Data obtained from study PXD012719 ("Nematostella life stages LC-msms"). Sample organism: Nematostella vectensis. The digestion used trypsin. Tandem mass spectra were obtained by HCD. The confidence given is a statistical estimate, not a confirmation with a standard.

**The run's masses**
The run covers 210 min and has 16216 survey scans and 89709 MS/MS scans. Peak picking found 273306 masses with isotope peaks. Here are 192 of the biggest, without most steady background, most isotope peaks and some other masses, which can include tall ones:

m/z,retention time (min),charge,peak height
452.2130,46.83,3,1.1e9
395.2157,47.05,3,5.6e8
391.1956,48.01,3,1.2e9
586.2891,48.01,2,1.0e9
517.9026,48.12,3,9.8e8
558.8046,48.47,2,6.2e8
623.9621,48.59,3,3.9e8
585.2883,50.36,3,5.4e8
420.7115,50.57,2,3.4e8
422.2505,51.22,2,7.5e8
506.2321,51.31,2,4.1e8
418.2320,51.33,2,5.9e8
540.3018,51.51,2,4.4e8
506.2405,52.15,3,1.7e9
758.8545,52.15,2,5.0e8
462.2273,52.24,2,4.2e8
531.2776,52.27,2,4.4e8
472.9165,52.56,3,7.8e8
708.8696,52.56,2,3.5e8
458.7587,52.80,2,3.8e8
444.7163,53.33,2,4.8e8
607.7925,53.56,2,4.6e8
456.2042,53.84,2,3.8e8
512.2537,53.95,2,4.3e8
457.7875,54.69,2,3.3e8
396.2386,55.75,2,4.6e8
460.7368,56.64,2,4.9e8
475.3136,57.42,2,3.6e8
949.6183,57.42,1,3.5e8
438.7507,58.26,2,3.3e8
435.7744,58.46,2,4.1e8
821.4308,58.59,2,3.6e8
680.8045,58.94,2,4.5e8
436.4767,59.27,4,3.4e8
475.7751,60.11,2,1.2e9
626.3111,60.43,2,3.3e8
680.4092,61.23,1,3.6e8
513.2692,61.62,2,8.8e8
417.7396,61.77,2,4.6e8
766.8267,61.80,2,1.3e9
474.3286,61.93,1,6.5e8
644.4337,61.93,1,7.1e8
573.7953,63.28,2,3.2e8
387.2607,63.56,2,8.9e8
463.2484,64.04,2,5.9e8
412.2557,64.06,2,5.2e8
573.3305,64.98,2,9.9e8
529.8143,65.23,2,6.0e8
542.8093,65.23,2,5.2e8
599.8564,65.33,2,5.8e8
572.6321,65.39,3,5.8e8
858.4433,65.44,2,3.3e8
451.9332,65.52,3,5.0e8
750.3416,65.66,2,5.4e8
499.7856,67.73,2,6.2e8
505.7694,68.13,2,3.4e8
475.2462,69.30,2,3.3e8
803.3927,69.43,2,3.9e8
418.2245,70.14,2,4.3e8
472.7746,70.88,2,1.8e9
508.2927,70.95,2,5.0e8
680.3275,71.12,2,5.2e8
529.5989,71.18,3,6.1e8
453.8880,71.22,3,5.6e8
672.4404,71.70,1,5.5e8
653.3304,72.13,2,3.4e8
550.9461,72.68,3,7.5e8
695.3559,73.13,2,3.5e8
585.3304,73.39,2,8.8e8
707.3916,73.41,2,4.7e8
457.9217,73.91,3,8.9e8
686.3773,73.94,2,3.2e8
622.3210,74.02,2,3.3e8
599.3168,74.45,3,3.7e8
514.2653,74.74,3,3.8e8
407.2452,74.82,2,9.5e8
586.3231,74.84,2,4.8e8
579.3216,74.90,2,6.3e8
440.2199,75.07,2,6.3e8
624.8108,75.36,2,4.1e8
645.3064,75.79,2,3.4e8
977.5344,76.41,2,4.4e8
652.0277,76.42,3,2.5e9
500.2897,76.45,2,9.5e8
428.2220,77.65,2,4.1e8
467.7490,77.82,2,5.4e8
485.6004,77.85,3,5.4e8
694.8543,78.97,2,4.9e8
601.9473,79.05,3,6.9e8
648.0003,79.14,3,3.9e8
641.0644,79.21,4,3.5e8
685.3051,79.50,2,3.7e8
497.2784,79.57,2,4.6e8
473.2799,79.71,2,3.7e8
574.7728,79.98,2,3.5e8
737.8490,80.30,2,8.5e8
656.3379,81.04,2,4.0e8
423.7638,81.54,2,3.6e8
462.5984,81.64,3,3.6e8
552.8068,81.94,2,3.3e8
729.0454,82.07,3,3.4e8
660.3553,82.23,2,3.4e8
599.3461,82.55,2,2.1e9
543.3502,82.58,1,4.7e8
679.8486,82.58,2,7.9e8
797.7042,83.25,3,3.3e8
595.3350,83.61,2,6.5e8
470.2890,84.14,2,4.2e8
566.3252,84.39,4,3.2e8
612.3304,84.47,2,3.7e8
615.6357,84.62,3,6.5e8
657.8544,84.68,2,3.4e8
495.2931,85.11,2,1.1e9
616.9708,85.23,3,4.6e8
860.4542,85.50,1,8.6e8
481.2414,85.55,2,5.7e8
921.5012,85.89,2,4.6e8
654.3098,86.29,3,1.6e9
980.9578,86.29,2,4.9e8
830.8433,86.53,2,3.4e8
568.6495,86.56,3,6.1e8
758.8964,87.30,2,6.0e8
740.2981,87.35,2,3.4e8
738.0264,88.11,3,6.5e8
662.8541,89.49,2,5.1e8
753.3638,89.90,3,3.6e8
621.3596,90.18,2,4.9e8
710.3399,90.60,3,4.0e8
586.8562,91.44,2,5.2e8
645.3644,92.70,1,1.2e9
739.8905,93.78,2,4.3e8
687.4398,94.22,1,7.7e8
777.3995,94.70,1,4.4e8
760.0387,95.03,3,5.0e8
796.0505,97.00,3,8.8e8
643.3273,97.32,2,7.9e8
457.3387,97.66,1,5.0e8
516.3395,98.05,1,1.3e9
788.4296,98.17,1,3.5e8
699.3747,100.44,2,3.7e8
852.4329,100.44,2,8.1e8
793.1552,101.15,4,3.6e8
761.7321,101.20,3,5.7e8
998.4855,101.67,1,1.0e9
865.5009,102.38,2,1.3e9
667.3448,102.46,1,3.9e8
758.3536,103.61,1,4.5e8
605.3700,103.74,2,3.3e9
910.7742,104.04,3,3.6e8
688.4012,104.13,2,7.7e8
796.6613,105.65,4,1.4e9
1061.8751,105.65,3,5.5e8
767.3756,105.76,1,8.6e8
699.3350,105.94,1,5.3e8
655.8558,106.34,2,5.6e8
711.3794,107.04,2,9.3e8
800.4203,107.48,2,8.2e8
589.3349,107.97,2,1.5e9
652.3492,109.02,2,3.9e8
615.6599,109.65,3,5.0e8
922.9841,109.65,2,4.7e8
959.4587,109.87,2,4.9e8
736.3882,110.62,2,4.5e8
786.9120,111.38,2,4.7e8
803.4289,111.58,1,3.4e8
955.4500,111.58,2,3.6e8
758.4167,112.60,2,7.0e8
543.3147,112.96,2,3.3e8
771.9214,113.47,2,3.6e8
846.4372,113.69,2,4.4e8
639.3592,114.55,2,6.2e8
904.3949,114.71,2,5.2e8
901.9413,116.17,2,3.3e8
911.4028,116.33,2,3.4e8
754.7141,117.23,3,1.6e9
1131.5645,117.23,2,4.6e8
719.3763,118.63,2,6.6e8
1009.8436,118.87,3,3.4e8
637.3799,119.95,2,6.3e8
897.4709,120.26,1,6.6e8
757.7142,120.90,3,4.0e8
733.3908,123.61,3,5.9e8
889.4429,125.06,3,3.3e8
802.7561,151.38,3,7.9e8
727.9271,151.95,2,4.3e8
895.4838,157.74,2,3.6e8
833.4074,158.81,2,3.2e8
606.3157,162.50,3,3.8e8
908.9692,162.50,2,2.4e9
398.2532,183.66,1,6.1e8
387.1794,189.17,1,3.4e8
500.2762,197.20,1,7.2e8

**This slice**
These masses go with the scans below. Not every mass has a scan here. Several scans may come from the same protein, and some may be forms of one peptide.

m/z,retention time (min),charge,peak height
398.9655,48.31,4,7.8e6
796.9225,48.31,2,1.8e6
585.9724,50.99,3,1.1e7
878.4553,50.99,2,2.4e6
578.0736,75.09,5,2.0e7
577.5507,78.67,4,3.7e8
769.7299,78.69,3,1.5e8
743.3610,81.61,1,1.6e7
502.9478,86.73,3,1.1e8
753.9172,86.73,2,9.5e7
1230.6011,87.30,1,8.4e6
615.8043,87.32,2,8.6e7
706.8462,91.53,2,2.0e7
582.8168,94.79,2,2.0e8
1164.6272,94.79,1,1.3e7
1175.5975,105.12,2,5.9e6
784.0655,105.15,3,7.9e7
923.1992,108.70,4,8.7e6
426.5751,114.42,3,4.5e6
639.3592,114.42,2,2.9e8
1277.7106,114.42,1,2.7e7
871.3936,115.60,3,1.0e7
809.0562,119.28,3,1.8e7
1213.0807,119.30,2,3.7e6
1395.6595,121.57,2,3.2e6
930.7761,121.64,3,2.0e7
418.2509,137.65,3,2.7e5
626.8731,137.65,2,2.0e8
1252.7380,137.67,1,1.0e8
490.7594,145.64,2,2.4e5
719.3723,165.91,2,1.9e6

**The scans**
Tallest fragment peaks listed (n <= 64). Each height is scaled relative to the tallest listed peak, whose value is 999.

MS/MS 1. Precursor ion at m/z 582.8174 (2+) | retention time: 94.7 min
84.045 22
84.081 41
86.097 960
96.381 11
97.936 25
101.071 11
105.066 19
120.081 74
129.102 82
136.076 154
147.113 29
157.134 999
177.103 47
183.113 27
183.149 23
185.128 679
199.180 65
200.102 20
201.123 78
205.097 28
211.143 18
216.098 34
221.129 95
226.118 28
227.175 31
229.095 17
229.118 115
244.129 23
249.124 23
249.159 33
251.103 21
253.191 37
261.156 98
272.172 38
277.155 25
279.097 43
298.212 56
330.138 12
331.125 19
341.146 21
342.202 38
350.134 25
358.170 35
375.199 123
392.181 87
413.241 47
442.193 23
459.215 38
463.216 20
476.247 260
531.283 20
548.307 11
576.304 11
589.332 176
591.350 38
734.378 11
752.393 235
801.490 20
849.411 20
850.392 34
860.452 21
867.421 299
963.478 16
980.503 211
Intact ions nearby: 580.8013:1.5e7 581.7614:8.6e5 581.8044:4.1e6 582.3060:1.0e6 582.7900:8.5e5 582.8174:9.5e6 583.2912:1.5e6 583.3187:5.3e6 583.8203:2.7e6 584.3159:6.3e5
Annotation:
147.113,y1 +K
261.156,y2 +N
375.199,y3 +N
476.247,y4 +T
589.332,y5 +L
752.393,y6 +Y
867.421,y7 +D
980.503,y8 +L
185.128,b2 +AL
298.212,b3 +L
413.241,b4 +D
576.304,b5 +Y
129.102,y1-H2O
244.129,y2-NH3
358.170,y3-NH3
459.215,y4-NH3
734.378,y6-H2O
849.411,y7-H2O
850.392,y7-NH3
963.478,y8-NH3
157.134,a2
548.307,a5
199.180,int(LL-CO)
201.123,int(LD-CO)
216.098,int(TN)
227.175,int(LL)
229.095,int(NN)
229.118,int(LD)
249.159,int(YL-CO)
251.103,int(DY-CO)
277.155,int(YL)
279.097,int(DY)
330.138,int(TNN)
342.202,int(LLD)
392.181,int(LDY)
84.081,immonium K-NH3
86.097,immonium L/I
136.076,immonium Y
Plausible peptides:
#1 ALLDYLTNNK, 0.99
Protein: Vitellogenin (NEMVEDRAFT_v1g205229, A7S177)

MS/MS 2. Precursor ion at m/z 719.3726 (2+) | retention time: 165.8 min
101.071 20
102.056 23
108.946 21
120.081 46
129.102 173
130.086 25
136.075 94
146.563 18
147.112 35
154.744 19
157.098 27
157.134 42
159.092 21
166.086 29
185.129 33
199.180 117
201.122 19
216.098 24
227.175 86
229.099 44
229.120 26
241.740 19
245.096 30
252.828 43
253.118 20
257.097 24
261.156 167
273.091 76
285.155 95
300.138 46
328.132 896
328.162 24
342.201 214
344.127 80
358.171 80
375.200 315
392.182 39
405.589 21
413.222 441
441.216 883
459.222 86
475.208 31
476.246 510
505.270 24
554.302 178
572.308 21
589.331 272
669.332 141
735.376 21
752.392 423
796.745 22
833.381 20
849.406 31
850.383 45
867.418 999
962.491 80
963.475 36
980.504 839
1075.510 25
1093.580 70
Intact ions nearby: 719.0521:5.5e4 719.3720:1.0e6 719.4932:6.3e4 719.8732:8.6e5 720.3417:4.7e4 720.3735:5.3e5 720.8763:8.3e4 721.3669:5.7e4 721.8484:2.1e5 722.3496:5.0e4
Relative to scan 1, this peptide measures about 273.11 Da heavier. Shared peaks include scan 1's y1, y2, y3, y4, y5, y6, y7 and y8. Moved by the same mass: that scan's b5 to 849.406 (b7 here).
Annotation:
147.112,y1 +K
261.156,y2 +N
375.200,y3 +N
476.246,y4 +T
589.331,y5 +L
752.392,y6 +Y
867.418,y7 +D
980.504,y8 +L
1093.580,y9 +L
849.406,b7
962.491,b8 +L
129.102,y1-H2O
130.086,y1-NH3
358.171,y3-NH3
459.222,y4-NH3
572.308,y5-NH3
735.376,y6-NH3
850.383,y7-NH3
963.475,y8-NH3
157.134,int(LA-CO)
185.129,int(LA)
199.180,int(LL-CO)
201.122,int(LD-CO)
216.098,int(TN)
227.175,int(LL)
229.120,int(LD)
342.201,int(LLD)
392.182,int(LDY)
136.075,immonium Y
Plausible peptides:
#1 C[+57.0215]LALLDYLTNNK, 0.99
Protein: Vitellogenin (NEMVEDRAFT_v1g205229, A7S177)

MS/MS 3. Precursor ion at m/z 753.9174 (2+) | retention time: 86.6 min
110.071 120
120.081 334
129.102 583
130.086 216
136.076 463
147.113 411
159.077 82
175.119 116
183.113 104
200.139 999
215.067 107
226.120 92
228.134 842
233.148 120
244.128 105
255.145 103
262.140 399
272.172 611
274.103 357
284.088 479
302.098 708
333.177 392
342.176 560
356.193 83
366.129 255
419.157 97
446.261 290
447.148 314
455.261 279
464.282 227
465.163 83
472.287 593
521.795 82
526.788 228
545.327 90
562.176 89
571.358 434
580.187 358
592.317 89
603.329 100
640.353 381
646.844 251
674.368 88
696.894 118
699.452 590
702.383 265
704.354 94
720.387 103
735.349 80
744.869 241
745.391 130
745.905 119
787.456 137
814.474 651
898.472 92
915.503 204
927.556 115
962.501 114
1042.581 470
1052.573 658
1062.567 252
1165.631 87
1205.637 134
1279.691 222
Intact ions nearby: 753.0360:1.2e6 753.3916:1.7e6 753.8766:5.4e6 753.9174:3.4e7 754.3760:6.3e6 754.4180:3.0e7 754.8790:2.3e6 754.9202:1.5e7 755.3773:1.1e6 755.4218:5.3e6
Annotation:
147.113,y1 +K
262.140,y2 +D
333.177,y3 +A
446.261,y4 +L
545.327,y5 +V
674.368,y6 +E
787.456,y7 +L
915.503,y8 +Q
1052.573,y9 +H
526.788,y9^2
1279.691,y11 +NI
640.353,y11^2
696.894,y12^2 +I
228.134,b2 +NI
342.176,b3 +N
455.261,b4 +I
592.317,b5 +H
720.387,b6 +Q
962.501,b8 +LE
129.102,y1-H2O
130.086,y1-NH3
244.128,y2-H2O
200.139,a2
110.071,immonium H
Plausible peptides:
#1 NINIHQLEVLADK, 0.99
Protein: Vitellogenin (NEMVEDRAFT_v1g205229, A7S177)

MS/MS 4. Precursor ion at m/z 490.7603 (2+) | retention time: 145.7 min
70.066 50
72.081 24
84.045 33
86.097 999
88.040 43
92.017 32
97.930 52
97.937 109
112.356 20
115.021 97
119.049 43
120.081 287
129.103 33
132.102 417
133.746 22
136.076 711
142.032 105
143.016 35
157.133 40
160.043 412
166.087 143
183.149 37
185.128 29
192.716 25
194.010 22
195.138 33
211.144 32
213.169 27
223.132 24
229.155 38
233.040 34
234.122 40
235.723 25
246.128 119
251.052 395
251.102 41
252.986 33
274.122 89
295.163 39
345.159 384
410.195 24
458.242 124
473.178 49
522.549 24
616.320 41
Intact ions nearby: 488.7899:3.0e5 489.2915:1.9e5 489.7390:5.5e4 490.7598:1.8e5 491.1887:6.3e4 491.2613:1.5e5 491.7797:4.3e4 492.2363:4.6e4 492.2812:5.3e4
Relative to scan 2, the neutral mass is about 457.22 Da lighter. Shifted by that mass: scan 2's y5 to 132.102 (y1 here), y6 to 295.163 (y2 here), y7 to 410.195 (y3 here).
Annotation:
132.102,y1 +L
295.163,y2 +Y
410.195,y3 +D
274.122,b2 +C[+57.0215]L
345.159,b3 +A
458.242,b4 +L
246.128,a2
157.133,int(LA-CO)
185.128,int(LA)
86.097,immonium L/I
88.040,immonium D
136.076,immonium Y
Plausible peptides:
#1 C[+57.0215]LALLDYL, 0.98
Protein: Vitellogenin (NEMVEDRAFT_v1g205229, A7S177)

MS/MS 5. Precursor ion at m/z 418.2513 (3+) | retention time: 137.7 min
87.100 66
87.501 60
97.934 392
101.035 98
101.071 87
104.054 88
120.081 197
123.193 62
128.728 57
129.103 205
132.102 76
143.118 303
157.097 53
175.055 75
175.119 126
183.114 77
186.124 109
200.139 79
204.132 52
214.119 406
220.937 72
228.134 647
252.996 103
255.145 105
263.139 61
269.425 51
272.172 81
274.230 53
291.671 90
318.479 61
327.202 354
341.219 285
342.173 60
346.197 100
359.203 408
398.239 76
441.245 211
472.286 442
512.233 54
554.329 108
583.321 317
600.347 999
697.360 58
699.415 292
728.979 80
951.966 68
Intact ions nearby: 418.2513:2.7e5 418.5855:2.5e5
Annotation:
175.119,y1 +R
272.172,y2 +P
359.203,y3 +S
472.286,y4 +I
600.347,y5 +Q
699.415,y6 +V
101.035,b1 +[+43.0058]-G
214.119,b2 +I
327.202,b3 +L
441.245,b4 +N
554.329,b5 +L
255.145,y2-NH3
342.173,y3-NH3
228.134,y4-NH3^2
583.321,y5-NH3
291.671,y5-H2O^2
398.239,y7-NH3^2
186.124,a2
341.219,int(ILN)
101.071,immonium Q
Plausible peptides:
#1 [+43.0058]-GILNLVQISPR, 0.90
Protein: Vitellogenin (NEMVEDRAFT_v1g205229, A7S177)

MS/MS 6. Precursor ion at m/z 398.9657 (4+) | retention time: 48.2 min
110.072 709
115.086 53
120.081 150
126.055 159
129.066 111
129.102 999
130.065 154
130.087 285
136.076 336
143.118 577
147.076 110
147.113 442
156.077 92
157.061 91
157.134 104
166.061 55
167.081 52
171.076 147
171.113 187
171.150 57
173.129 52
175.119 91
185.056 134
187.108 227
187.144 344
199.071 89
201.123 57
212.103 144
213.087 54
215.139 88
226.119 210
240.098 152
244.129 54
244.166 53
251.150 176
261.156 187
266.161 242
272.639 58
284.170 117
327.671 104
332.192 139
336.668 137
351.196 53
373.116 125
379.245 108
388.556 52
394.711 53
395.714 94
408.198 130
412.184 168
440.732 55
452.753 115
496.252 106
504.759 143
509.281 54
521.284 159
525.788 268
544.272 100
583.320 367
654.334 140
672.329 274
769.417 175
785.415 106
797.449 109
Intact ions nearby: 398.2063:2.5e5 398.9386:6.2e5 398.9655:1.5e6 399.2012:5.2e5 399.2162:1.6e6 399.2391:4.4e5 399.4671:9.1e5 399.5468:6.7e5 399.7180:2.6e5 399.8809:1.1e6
Annotation:
147.113,y1 +K
261.156,y2 +N
332.192,y3 +A
672.329,y6 +PNE
336.668,y6^2
785.415,y7 +I
525.788,y9^2 +HK
388.556,y10^3 +I
129.102,y1-H2O
130.087,y1-NH3
244.129,y2-NH3
199.071,b2-NH3
412.184,b4-H2O
395.714,b7-H2O^2
394.711,prec-NH3^4
379.245,int(IHK)
110.072,immonium H
Plausible peptides:
#1 QSDVIHKIPNEANK, 0.99
Protein: Vitellogenin (NEMVEDRAFT_v1g205229, A7S177)

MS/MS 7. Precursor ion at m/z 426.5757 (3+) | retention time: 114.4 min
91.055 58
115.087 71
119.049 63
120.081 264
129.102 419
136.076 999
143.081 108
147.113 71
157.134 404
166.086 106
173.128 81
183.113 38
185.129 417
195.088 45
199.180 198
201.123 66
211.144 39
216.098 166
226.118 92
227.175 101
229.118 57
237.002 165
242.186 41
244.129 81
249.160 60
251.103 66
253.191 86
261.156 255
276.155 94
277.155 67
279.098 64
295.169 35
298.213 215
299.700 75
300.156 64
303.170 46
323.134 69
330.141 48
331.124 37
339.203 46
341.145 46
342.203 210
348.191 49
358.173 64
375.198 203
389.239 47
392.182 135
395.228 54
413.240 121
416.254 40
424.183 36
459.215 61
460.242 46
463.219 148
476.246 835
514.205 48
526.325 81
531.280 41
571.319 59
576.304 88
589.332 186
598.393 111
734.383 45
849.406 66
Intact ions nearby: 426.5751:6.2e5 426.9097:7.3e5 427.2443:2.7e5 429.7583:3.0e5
Compared with scan 1, this peptide measures about 113.09 Da heavier. Shared peaks include that scan's y1, y2, y3, y4 and y5. Moved by the same mass: scan 1's b2 to 298.213 (b3 here), b4 to 526.325 (b5 here).
Annotation:
147.113,y1 +K
261.156,y2 +N
375.198,y3 +N
476.246,y4 +T
589.332,y5 +L
295.169,y5^2
185.129,b2 +LA
298.213,b3 +L
526.325,b5 +LD
129.102,y1-H2O
244.129,y2-NH3
358.173,y3-NH3
571.319,y5-H2O
734.383,y6-H2O
849.406,y7-H2O
157.134,a2
199.180,int(LL-CO)
201.123,int(LD-CO)
216.098,int(TN)
227.175,int(LL)
229.118,int(LD)
249.160,int(YL-CO)
251.103,int(DY-CO)
277.155,int(YL)
279.098,int(DY)
330.141,int(TNN)
342.203,int(LLD)
392.182,int(LDY)
413.240,int(ALLD)
136.076,immonium Y
Plausible peptides:
#1 LALLDYLTNNK, 0.99
Protein: Vitellogenin (NEMVEDRAFT_v1g205229, A7S177)

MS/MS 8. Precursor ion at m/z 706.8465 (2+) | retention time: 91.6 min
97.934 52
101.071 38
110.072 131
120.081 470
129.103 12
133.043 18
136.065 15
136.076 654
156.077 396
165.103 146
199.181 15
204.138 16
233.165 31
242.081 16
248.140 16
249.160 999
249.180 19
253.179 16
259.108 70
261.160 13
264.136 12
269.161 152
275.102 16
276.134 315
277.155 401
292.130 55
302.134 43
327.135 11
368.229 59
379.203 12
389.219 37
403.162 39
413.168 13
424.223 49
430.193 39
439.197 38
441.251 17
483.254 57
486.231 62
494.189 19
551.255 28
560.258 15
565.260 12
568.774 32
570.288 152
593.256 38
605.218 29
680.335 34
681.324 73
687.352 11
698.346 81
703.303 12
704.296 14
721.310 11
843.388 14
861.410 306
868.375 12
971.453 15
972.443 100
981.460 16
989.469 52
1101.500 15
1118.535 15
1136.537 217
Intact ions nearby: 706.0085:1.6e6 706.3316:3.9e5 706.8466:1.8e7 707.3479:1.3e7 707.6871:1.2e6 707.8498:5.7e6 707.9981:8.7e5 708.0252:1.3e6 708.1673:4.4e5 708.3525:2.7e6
Annotation:
156.077,y1 +H
269.161,y2 +I
368.229,y3 +V
483.254,y4 +D
570.288,y5 +S
698.346,y6 +Q
861.410,y7 +Y
989.469,y8 +Q
1136.537,y9 +F
568.774,y9^2
277.155,b2 +YI
424.223,b3 +F
680.335,y6-H2O
681.324,y6-NH3
971.453,y8-H2O
972.443,y8-NH3
486.231,y8-H2O^2
1118.535,y9-H2O
560.258,y9-NH3^2
249.160,a2
233.165,int(IF-CO)
248.140,int(FQ-CO)
261.160,int(IF)
264.136,int(QY-CO)
276.134,int(FQ)
292.130,int(QY)
302.134,int(SDV)
389.219,int(IFQ)
430.193,int(QSDV)
439.197,int(FQY)
494.189,int(YQSD)
101.071,immonium Q
110.072,immonium H
120.081,immonium F
136.076,immonium Y
Plausible peptides:
#1 YIFQYQSDVIH, 0.99
Protein: Vitellogenin (NEMVEDRAFT_v1g205229, A7S177)

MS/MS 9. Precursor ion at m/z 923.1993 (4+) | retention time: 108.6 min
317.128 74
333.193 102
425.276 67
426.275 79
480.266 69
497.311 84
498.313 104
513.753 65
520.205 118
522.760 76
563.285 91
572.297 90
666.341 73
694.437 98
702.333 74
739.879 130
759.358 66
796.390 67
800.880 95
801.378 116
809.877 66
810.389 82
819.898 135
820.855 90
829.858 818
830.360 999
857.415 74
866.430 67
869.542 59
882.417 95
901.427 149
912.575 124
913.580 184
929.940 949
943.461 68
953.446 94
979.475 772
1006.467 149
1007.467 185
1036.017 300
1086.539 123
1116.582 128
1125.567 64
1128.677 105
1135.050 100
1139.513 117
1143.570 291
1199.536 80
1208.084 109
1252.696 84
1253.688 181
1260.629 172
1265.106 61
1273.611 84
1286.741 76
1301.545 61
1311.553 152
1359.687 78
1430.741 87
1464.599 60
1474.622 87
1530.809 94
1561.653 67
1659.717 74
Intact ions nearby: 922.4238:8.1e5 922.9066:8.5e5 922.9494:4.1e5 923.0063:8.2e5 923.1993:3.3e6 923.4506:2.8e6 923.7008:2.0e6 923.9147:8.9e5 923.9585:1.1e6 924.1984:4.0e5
Annotation:
739.879,y12^2
819.898,y13^2 +C[+57.0215]
901.427,y14^2 +Y
929.940,y15^2 +G
979.475,y16^2 +V
1036.017,y17^2 +L
1086.539,y18^2 +T
1208.084,y20^2 +EN
1273.611,y21^2 +M
882.417,y22^3 +V
796.390,b7
943.461,b8 +F
522.760,b9^2 +T
1143.570,b10 +V
572.297,b10^2
702.333,b12^2 +ME
759.358,b13^2 +N
809.877,b14^2 +T
866.430,b15^2 +L
1135.050,y19-NH3^2
1265.106,y21-NH3^2
513.753,b9-H2O^2
1125.567,b10-H2O
563.285,b10-H2O^2
800.880,b14-H2O^2
801.378,b14-NH3^2
857.415,b15-H2O^2
Plausible peptides:
#1 TKHENSVFTVMENTLVGYC[+57.0215]PVTYTTLNERER isolated at M+1, 0.90
Protein: Vitellogenin (NEMVEDRAFT_v1g205229, A7S177)

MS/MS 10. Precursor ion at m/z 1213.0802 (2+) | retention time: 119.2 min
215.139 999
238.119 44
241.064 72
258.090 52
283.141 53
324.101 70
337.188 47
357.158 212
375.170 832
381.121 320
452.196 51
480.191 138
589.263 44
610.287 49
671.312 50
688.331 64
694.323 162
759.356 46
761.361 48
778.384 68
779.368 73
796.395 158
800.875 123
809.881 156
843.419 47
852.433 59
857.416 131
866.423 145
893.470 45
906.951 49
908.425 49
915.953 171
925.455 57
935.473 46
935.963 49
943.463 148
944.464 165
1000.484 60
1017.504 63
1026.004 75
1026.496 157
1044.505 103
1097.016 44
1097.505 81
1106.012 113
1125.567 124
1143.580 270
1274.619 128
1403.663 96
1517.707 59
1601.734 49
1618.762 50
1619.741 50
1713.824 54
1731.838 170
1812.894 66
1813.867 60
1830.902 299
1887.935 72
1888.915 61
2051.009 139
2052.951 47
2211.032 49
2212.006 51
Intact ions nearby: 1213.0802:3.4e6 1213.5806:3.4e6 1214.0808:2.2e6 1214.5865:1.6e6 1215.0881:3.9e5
Annotation:
215.139,y2 +PV
375.170,y3 +C[+57.0215]
694.323,y6 +VGY
796.395,b7
943.463,b8 +F
1044.505,b9 +T
1143.580,b10 +V
1274.619,b11 +M
1403.663,b12 +E
1517.707,b13 +N
759.356,b13^2
1618.762,b14 +T
809.881,b14^2
1731.838,b15 +L
866.423,b15^2
1830.902,b16 +V
915.953,b16^2
1887.935,b17 +G
944.464,b17^2
1026.004,b18^2 +Y
2211.032,b19 +C[+57.0215]
1106.012,b19^2
357.158,y3-H2O
778.384,b7-H2O
779.368,b7-NH3
925.455,b8-H2O
1026.496,b9-H2O
1125.567,b10-H2O
1601.734,b14-NH3
800.875,b14-H2O^2
1713.824,b15-H2O
857.416,b15-H2O^2
1812.894,b16-H2O
1813.867,b16-NH3
906.951,b16-H2O^2
1097.016,b19-H2O^2
1097.505,b19-NH3^2
258.090,int(C[+57.0215]P)
324.101,int(YC[+57.0215])
381.121,int(GYC[+57.0215])
480.191,int(VGYC[+57.0215])
Plausible peptides:
#1 TKHENSVFTVMENTLVGYC[+57.0215]PV, 0.99
Protein: Vitellogenin (NEMVEDRAFT_v1g205229, A7S177)

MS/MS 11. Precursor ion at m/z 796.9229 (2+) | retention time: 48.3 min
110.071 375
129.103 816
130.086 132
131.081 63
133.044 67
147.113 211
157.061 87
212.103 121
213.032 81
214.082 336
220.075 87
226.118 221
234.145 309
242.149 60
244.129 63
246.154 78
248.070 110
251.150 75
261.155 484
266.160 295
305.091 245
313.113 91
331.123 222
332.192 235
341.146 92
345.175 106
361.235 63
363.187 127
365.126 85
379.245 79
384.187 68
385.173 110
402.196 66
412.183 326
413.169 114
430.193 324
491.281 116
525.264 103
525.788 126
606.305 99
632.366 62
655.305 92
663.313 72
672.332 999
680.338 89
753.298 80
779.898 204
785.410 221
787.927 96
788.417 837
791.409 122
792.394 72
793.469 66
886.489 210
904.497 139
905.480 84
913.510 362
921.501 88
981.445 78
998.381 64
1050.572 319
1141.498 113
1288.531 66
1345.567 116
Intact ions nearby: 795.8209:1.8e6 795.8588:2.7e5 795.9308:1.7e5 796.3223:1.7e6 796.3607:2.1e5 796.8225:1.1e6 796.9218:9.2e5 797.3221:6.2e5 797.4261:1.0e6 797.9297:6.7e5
The same neutral mass as scan 6, in a different charge state and at about the same time. Recurring here: that scan's y1, y2, y3, y6, y7 and y9^2.
Annotation:
147.113,y1 +K
261.155,y2 +N
332.192,y3 +A
672.332,y6 +PNE
785.410,y7 +I
913.510,y8 +K
1050.572,y9 +H
525.788,y9^2
331.123,b3 +QSD
430.193,b4 +V
680.338,b6 +IH
129.103,y1-H2O
130.086,y1-NH3
244.129,y2-NH3
655.305,y6-NH3
313.113,b3-H2O
412.183,b4-H2O
413.169,b4-NH3
525.264,b5-H2O
663.313,b6-NH3
791.409,b7-NH3
904.497,b8-NH3
402.196,a4
788.417,prec-NH3^2
212.103,int(PN)
251.150,int(IH)
266.160,int(HK)
341.146,int(PNE)
379.245,int(IHK)
110.071,immonium H
Plausible peptides:
#1 QSDVIHKIPNEANK, 0.99
Protein: Vitellogenin (NEMVEDRAFT_v1g205229, A7S177)

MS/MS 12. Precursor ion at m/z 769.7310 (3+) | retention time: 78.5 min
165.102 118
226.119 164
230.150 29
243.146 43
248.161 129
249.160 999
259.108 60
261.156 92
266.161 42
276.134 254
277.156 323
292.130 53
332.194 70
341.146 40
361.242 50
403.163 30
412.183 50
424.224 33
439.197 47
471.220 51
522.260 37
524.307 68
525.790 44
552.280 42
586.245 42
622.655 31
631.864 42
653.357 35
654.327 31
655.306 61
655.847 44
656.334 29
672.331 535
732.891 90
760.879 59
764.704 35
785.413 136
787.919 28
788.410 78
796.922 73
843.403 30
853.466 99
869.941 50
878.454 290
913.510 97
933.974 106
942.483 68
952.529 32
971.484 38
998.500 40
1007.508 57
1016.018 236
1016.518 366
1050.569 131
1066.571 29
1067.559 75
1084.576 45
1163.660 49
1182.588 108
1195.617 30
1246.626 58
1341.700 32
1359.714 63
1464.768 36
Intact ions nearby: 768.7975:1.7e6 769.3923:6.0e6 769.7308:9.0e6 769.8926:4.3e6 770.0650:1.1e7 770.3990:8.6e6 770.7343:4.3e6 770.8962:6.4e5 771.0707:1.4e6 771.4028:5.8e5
Against scan 6, the neutral mass is about 714.34 Da heavier. The peaks in common include scan 6's y2, y3, y6, y7 and y9^2.
Annotation:
261.156,y2 +NK
332.194,y3 +A
672.331,y6 +PNE
785.413,y7 +I
913.510,y8 +K
1050.569,y9 +H
525.790,y9^2
1163.660,y10 +I
631.864,y11^2 +V
1464.768,y13 +SD
732.891,y13^2
796.922,y14^2 +Q
878.454,y15^2 +Y
942.483,y16^2 +Q
1016.018,y17^2 +F
277.156,b2 +YI
424.224,b3 +F
552.280,b4 +Q
843.403,b6 +YQ
243.146,y2-H2O
654.327,y6-H2O
655.306,y6-NH3
787.919,y14-H2O^2
788.410,y14-NH3^2
869.941,y15-NH3^2
933.974,y16-NH3^2
1007.508,y17-NH3^2
249.160,a2
266.161,int(HK)
276.134,int(FQ)
292.130,int(QY)
341.146,int(PNE)
412.183,int(PNEA)
439.197,int(FQY)
1016.518,y17^2 13C
Plausible peptides:
#1 YIFQYQSDVIHKIPNEANK, 0.99
Protein: Vitellogenin (NEMVEDRAFT_v1g205229, A7S177)

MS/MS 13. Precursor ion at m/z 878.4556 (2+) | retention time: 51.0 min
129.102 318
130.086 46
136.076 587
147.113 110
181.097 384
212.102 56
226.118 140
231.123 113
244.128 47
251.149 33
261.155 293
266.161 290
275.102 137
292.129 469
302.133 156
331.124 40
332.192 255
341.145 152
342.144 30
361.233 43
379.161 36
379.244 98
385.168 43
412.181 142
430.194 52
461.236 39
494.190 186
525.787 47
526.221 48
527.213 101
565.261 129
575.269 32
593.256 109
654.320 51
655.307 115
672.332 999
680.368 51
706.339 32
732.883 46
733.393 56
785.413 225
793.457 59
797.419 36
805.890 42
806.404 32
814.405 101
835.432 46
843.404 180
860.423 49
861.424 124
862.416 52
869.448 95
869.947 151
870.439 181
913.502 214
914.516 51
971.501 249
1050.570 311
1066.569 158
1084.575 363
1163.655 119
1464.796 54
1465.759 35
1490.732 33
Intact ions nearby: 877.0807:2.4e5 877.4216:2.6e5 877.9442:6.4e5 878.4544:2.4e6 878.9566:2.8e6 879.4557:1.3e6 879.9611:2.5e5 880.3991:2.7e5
Against scan 6, the neutral mass is about 163.06 Da heavier. Recurring here: that scan's y1, y2, y3, y6, y7 and y9^2.
Annotation:
147.113,y1 +K
261.155,y2 +N
332.192,y3 +A
461.236,y4 +E
672.332,y6 +PN
785.413,y7 +I
913.502,y8 +K
1050.570,y9 +H
525.787,y9^2
1163.655,y10 +I
1464.796,y13 +SDV
292.129,b2 +YQ
379.161,b3 +S
494.190,b4 +D
593.256,b5 +V
706.339,b6 +I
843.404,b7 +H
971.501,b8 +K
1084.575,b9 +I
129.102,y1-H2O
130.086,y1-NH3
244.128,y2-NH3
654.320,y6-H2O
655.307,y6-NH3
680.368,y12-H2O^2
275.102,b2-NH3
1066.569,b9-H2O
565.261,a5
869.448,prec-H2O^2
869.947,prec-NH3^2
212.102,int(PN)
251.149,int(IH)
266.161,int(HK)
302.133,int(SDV)
331.124,int(QSD)
341.145,int(PNE)
379.244,int(IHK)
412.181,int(PNEA)
430.194,int(QSDV)
136.076,immonium Y
Plausible peptides:
#1 YQSDVIHKIPNEANK, 0.99
Protein: Vitellogenin (NEMVEDRAFT_v1g205229, A7S177)

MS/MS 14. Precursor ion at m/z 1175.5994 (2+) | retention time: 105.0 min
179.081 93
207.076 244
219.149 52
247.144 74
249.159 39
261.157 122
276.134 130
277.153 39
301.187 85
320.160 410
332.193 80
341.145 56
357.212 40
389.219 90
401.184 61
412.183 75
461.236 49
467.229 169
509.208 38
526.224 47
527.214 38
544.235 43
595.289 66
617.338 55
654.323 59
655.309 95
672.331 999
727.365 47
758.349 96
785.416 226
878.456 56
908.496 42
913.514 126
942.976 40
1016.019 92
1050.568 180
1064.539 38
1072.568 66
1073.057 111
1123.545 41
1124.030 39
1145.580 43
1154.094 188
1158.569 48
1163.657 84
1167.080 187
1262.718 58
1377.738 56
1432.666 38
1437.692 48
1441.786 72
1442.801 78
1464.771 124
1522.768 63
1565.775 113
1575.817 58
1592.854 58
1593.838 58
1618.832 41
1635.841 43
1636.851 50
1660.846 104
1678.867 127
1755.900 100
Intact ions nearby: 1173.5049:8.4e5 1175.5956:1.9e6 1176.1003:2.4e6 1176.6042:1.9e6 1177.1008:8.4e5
Compared with scan 12, the neutral mass is about 43.01 Da heavier. The peaks in common include that scan's y6, y7, y8, y9, y10, y13, y15^2 and y17^2. Shifted by that mass: that scan's b2 to 320.160, b3 to 467.229, b4 to 595.289.
Annotation:
261.157,y2 +NK
332.193,y3 +A
461.236,y4 +E
672.331,y6 +PN
785.416,y7 +I
913.514,y8 +K
1050.568,y9 +H
1163.657,y10 +I
1262.718,y11 +V
1377.738,y12 +D
1464.771,y13 +S
1592.854,y14 +Q
1755.900,y15 +Y
878.456,y15^2
1016.019,y17^2 +FQ
1072.568,y18^2 +I
207.076,b1 +[+43.0058]-Y
320.160,b2 +I
467.229,b3 +F
595.289,b4 +Q
758.349,b5 +Y
1437.692,b11
1565.775,b12 +K
1678.867,b13 +I
654.323,y6-H2O
655.309,y6-NH3
1575.817,y14-NH3
1660.846,b13-H2O
179.081,a1
1167.080,prec-NH3^2
276.134,int(FQ)
341.145,int(PNE)
389.219,int(IFQ)
412.183,int(PNEA)
526.224,int(PNEAN)
Plausible peptides:
#1 [+43.0058]-YIFQYQSDVIHKIPNEANK, 0.90
Protein: Vitellogenin (NEMVEDRAFT_v1g205229, A7S177)

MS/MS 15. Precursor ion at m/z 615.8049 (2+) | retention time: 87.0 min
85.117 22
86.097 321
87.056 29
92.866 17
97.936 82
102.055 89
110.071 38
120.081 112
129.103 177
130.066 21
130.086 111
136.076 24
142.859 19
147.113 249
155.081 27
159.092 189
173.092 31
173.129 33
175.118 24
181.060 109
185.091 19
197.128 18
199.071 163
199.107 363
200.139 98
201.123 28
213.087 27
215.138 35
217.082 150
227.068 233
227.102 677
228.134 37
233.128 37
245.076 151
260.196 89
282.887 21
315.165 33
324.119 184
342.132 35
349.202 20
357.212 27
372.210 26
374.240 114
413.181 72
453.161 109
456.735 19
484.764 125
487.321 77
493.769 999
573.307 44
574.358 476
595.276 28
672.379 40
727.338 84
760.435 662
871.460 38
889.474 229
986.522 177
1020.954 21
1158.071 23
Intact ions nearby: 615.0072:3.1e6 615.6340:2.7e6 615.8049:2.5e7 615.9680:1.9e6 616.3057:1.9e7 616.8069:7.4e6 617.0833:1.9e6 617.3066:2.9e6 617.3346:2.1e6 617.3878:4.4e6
Annotation:
147.113,y1 +K
260.196,y2 +I
374.240,y3 +N
487.321,y4 +L
574.358,y5 +S
760.435,y6 +W
889.474,y7 +E
986.522,y8 +P
493.769,y8^2
245.076,b2 +ED
342.132,b3 +P
129.103,y1-H2O
130.086,y1-NH3
357.212,y3-NH3
372.210,y6-NH3^2
871.460,y7-H2O
484.764,y8-H2O^2
227.068,b2-H2O
324.119,b3-H2O
453.161,b4-H2O
102.055,a1
217.082,a2
173.129,int(SL-CO)
185.091,int(DP-CO)
199.107,int(PE-CO)
200.139,int(LN-CO)
201.123,int(SL)
213.087,int(DP)
227.102,int(PE)
228.134,int(LN)
315.165,int(SLN)
413.181,int(PEW)
727.338,int(PEWSLN)
86.097,immonium L/I
87.056,immonium N
159.092,immonium W
Plausible peptides:
#1 EDPEWSLNIK, 0.99
Protein: Vitellogenin (NEMVEDRAFT_v1g205229, A7S177)

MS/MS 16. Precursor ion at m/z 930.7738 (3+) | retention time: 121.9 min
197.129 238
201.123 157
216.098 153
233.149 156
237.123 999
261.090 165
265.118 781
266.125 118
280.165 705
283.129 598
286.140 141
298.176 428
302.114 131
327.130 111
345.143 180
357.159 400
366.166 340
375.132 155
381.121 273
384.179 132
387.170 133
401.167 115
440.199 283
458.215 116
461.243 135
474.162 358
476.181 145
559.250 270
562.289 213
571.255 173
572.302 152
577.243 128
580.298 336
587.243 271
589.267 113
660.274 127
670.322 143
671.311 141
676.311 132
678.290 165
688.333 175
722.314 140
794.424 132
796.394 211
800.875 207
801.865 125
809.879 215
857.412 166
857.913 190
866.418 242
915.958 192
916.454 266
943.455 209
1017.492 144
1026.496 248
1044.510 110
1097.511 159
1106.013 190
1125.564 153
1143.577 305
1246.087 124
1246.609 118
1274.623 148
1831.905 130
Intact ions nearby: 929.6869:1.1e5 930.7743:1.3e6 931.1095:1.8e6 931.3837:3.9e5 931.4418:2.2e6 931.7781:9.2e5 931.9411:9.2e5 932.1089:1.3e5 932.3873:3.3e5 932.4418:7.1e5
Against scan 10, this peptide measures about 365.15 Da heavier. The peaks in common include that scan's b8, b9, b10, b11, b14^2, b15^2, b16^2 and b19^2. Moved by the same mass: scan 10's y2 to 580.298 (y5 here).
Annotation:
283.129,y2 +YT
384.179,y3 +T
580.298,y5 +PV
796.394,b7
943.455,b8 +F
1044.510,b9 +T
1143.577,b10 +V
1274.623,b11 +M
809.879,b14^2 +ENT
866.418,b15^2 +L
915.958,b16^2 +V
1106.013,b19^2 +GYC[+57.0215]
265.118,y2-H2O
366.166,y3-H2O
562.289,y5-H2O
722.314,y6-H2O
1026.496,b9-H2O
1125.564,b10-H2O
800.875,b14-H2O^2
857.412,b15-H2O^2
857.913,b15-NH3^2
1017.492,b18-NH3^2
1097.511,b19-NH3^2
1246.087,b22-NH3^2
197.129,int(PV)
201.123,int(TV)
216.098,int(NT)
261.090,int(ME)
280.165,int(PVT-H2O)
298.176,int(PVT)
327.130,int(ENT-H2O)
345.143,int(ENT)
357.159,int(C[+57.0215]PV)
375.132,int(MEN)
381.121,int(GYC[+57.0215])
476.181,int(MENT)
916.454,b16^2 13C
Plausible peptides:
#1 TKHENSVFTVMENTLVGYC[+57.0215]PVTYT, 0.90
Protein: Vitellogenin (NEMVEDRAFT_v1g205229, A7S177)

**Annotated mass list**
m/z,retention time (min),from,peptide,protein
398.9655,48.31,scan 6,QSDVIHKIPNEANK,Vitellogenin (A7S177)
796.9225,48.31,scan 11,QSDVIHKIPNEANK,Vitellogenin (A7S177)
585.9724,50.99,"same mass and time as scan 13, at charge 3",YQSDVIHKIPNEANK,Vitellogenin (A7S177)
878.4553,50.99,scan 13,YQSDVIHKIPNEANK,Vitellogenin (A7S177)
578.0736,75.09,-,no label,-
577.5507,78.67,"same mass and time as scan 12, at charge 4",YIFQYQSDVIHKIPNEANK,Vitellogenin (A7S177)
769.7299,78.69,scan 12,YIFQYQSDVIHKIPNEANK,Vitellogenin (A7S177)
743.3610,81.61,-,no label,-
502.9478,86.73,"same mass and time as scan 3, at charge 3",NINIHQLEVLADK,Vitellogenin (A7S177)
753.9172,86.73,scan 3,NINIHQLEVLADK,Vitellogenin (A7S177)
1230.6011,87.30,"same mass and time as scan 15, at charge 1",EDPEWSLNIK,Vitellogenin (A7S177)
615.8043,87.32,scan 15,EDPEWSLNIK,Vitellogenin (A7S177)
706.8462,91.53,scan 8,YIFQYQSDVIH,Vitellogenin (A7S177)
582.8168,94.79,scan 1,ALLDYLTNNK,Vitellogenin (A7S177)
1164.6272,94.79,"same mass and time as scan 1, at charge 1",ALLDYLTNNK,Vitellogenin (A7S177)
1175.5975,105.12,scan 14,[+43.0058]-YIFQYQSDVIHKIPNEANK,Vitellogenin (A7S177)
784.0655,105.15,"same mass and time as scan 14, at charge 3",[+43.0058]-YIFQYQSDVIHKIPNEANK,Vitellogenin (A7S177)
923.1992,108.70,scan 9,TKHENSVFTVMENTLVGYC[+57.0215]PVTYTTLNERER isolated at M+1,Vitellogenin (A7S177)
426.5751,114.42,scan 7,LALLDYLTNNK,Vitellogenin (A7S177)
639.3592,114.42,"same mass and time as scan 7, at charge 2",LALLDYLTNNK,Vitellogenin (A7S177)
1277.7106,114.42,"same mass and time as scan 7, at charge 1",LALLDYLTNNK,Vitellogenin (A7S177)
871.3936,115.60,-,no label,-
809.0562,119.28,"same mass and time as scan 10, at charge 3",TKHENSVFTVMENTLVGYC[+57.0215]PV,Vitellogenin (A7S177)
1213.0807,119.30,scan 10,TKHENSVFTVMENTLVGYC[+57.0215]PV,Vitellogenin (A7S177)
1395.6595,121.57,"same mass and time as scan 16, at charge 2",TKHENSVFTVMENTLVGYC[+57.0215]PVTYT,Vitellogenin (A7S177)
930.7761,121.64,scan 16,TKHENSVFTVMENTLVGYC[+57.0215]PVTYT,Vitellogenin (A7S177)
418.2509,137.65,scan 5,[+43.0058]-GILNLVQISPR,Vitellogenin (A7S177)
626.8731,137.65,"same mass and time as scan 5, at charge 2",[+43.0058]-GILNLVQISPR,Vitellogenin (A7S177)
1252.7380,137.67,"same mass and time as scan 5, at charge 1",[+43.0058]-GILNLVQISPR,Vitellogenin (A7S177)
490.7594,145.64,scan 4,C[+57.0215]LALLDYL,Vitellogenin (A7S177)
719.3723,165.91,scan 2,C[+57.0215]LALLDYLTNNK,Vitellogenin (A7S177)

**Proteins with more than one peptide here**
- Scans 1, 2, 3, 4, 5, 6, 7, 8, 9, 10, 11, 12, 13, 14, 15 and 16: 14 peptides of Vitellogenin (NEMVEDRAFT_v1g205229, A7S177). These scans cover residues 22-40, 48-59, 143-155, 195-204 and 206-247 of its 1488 residues.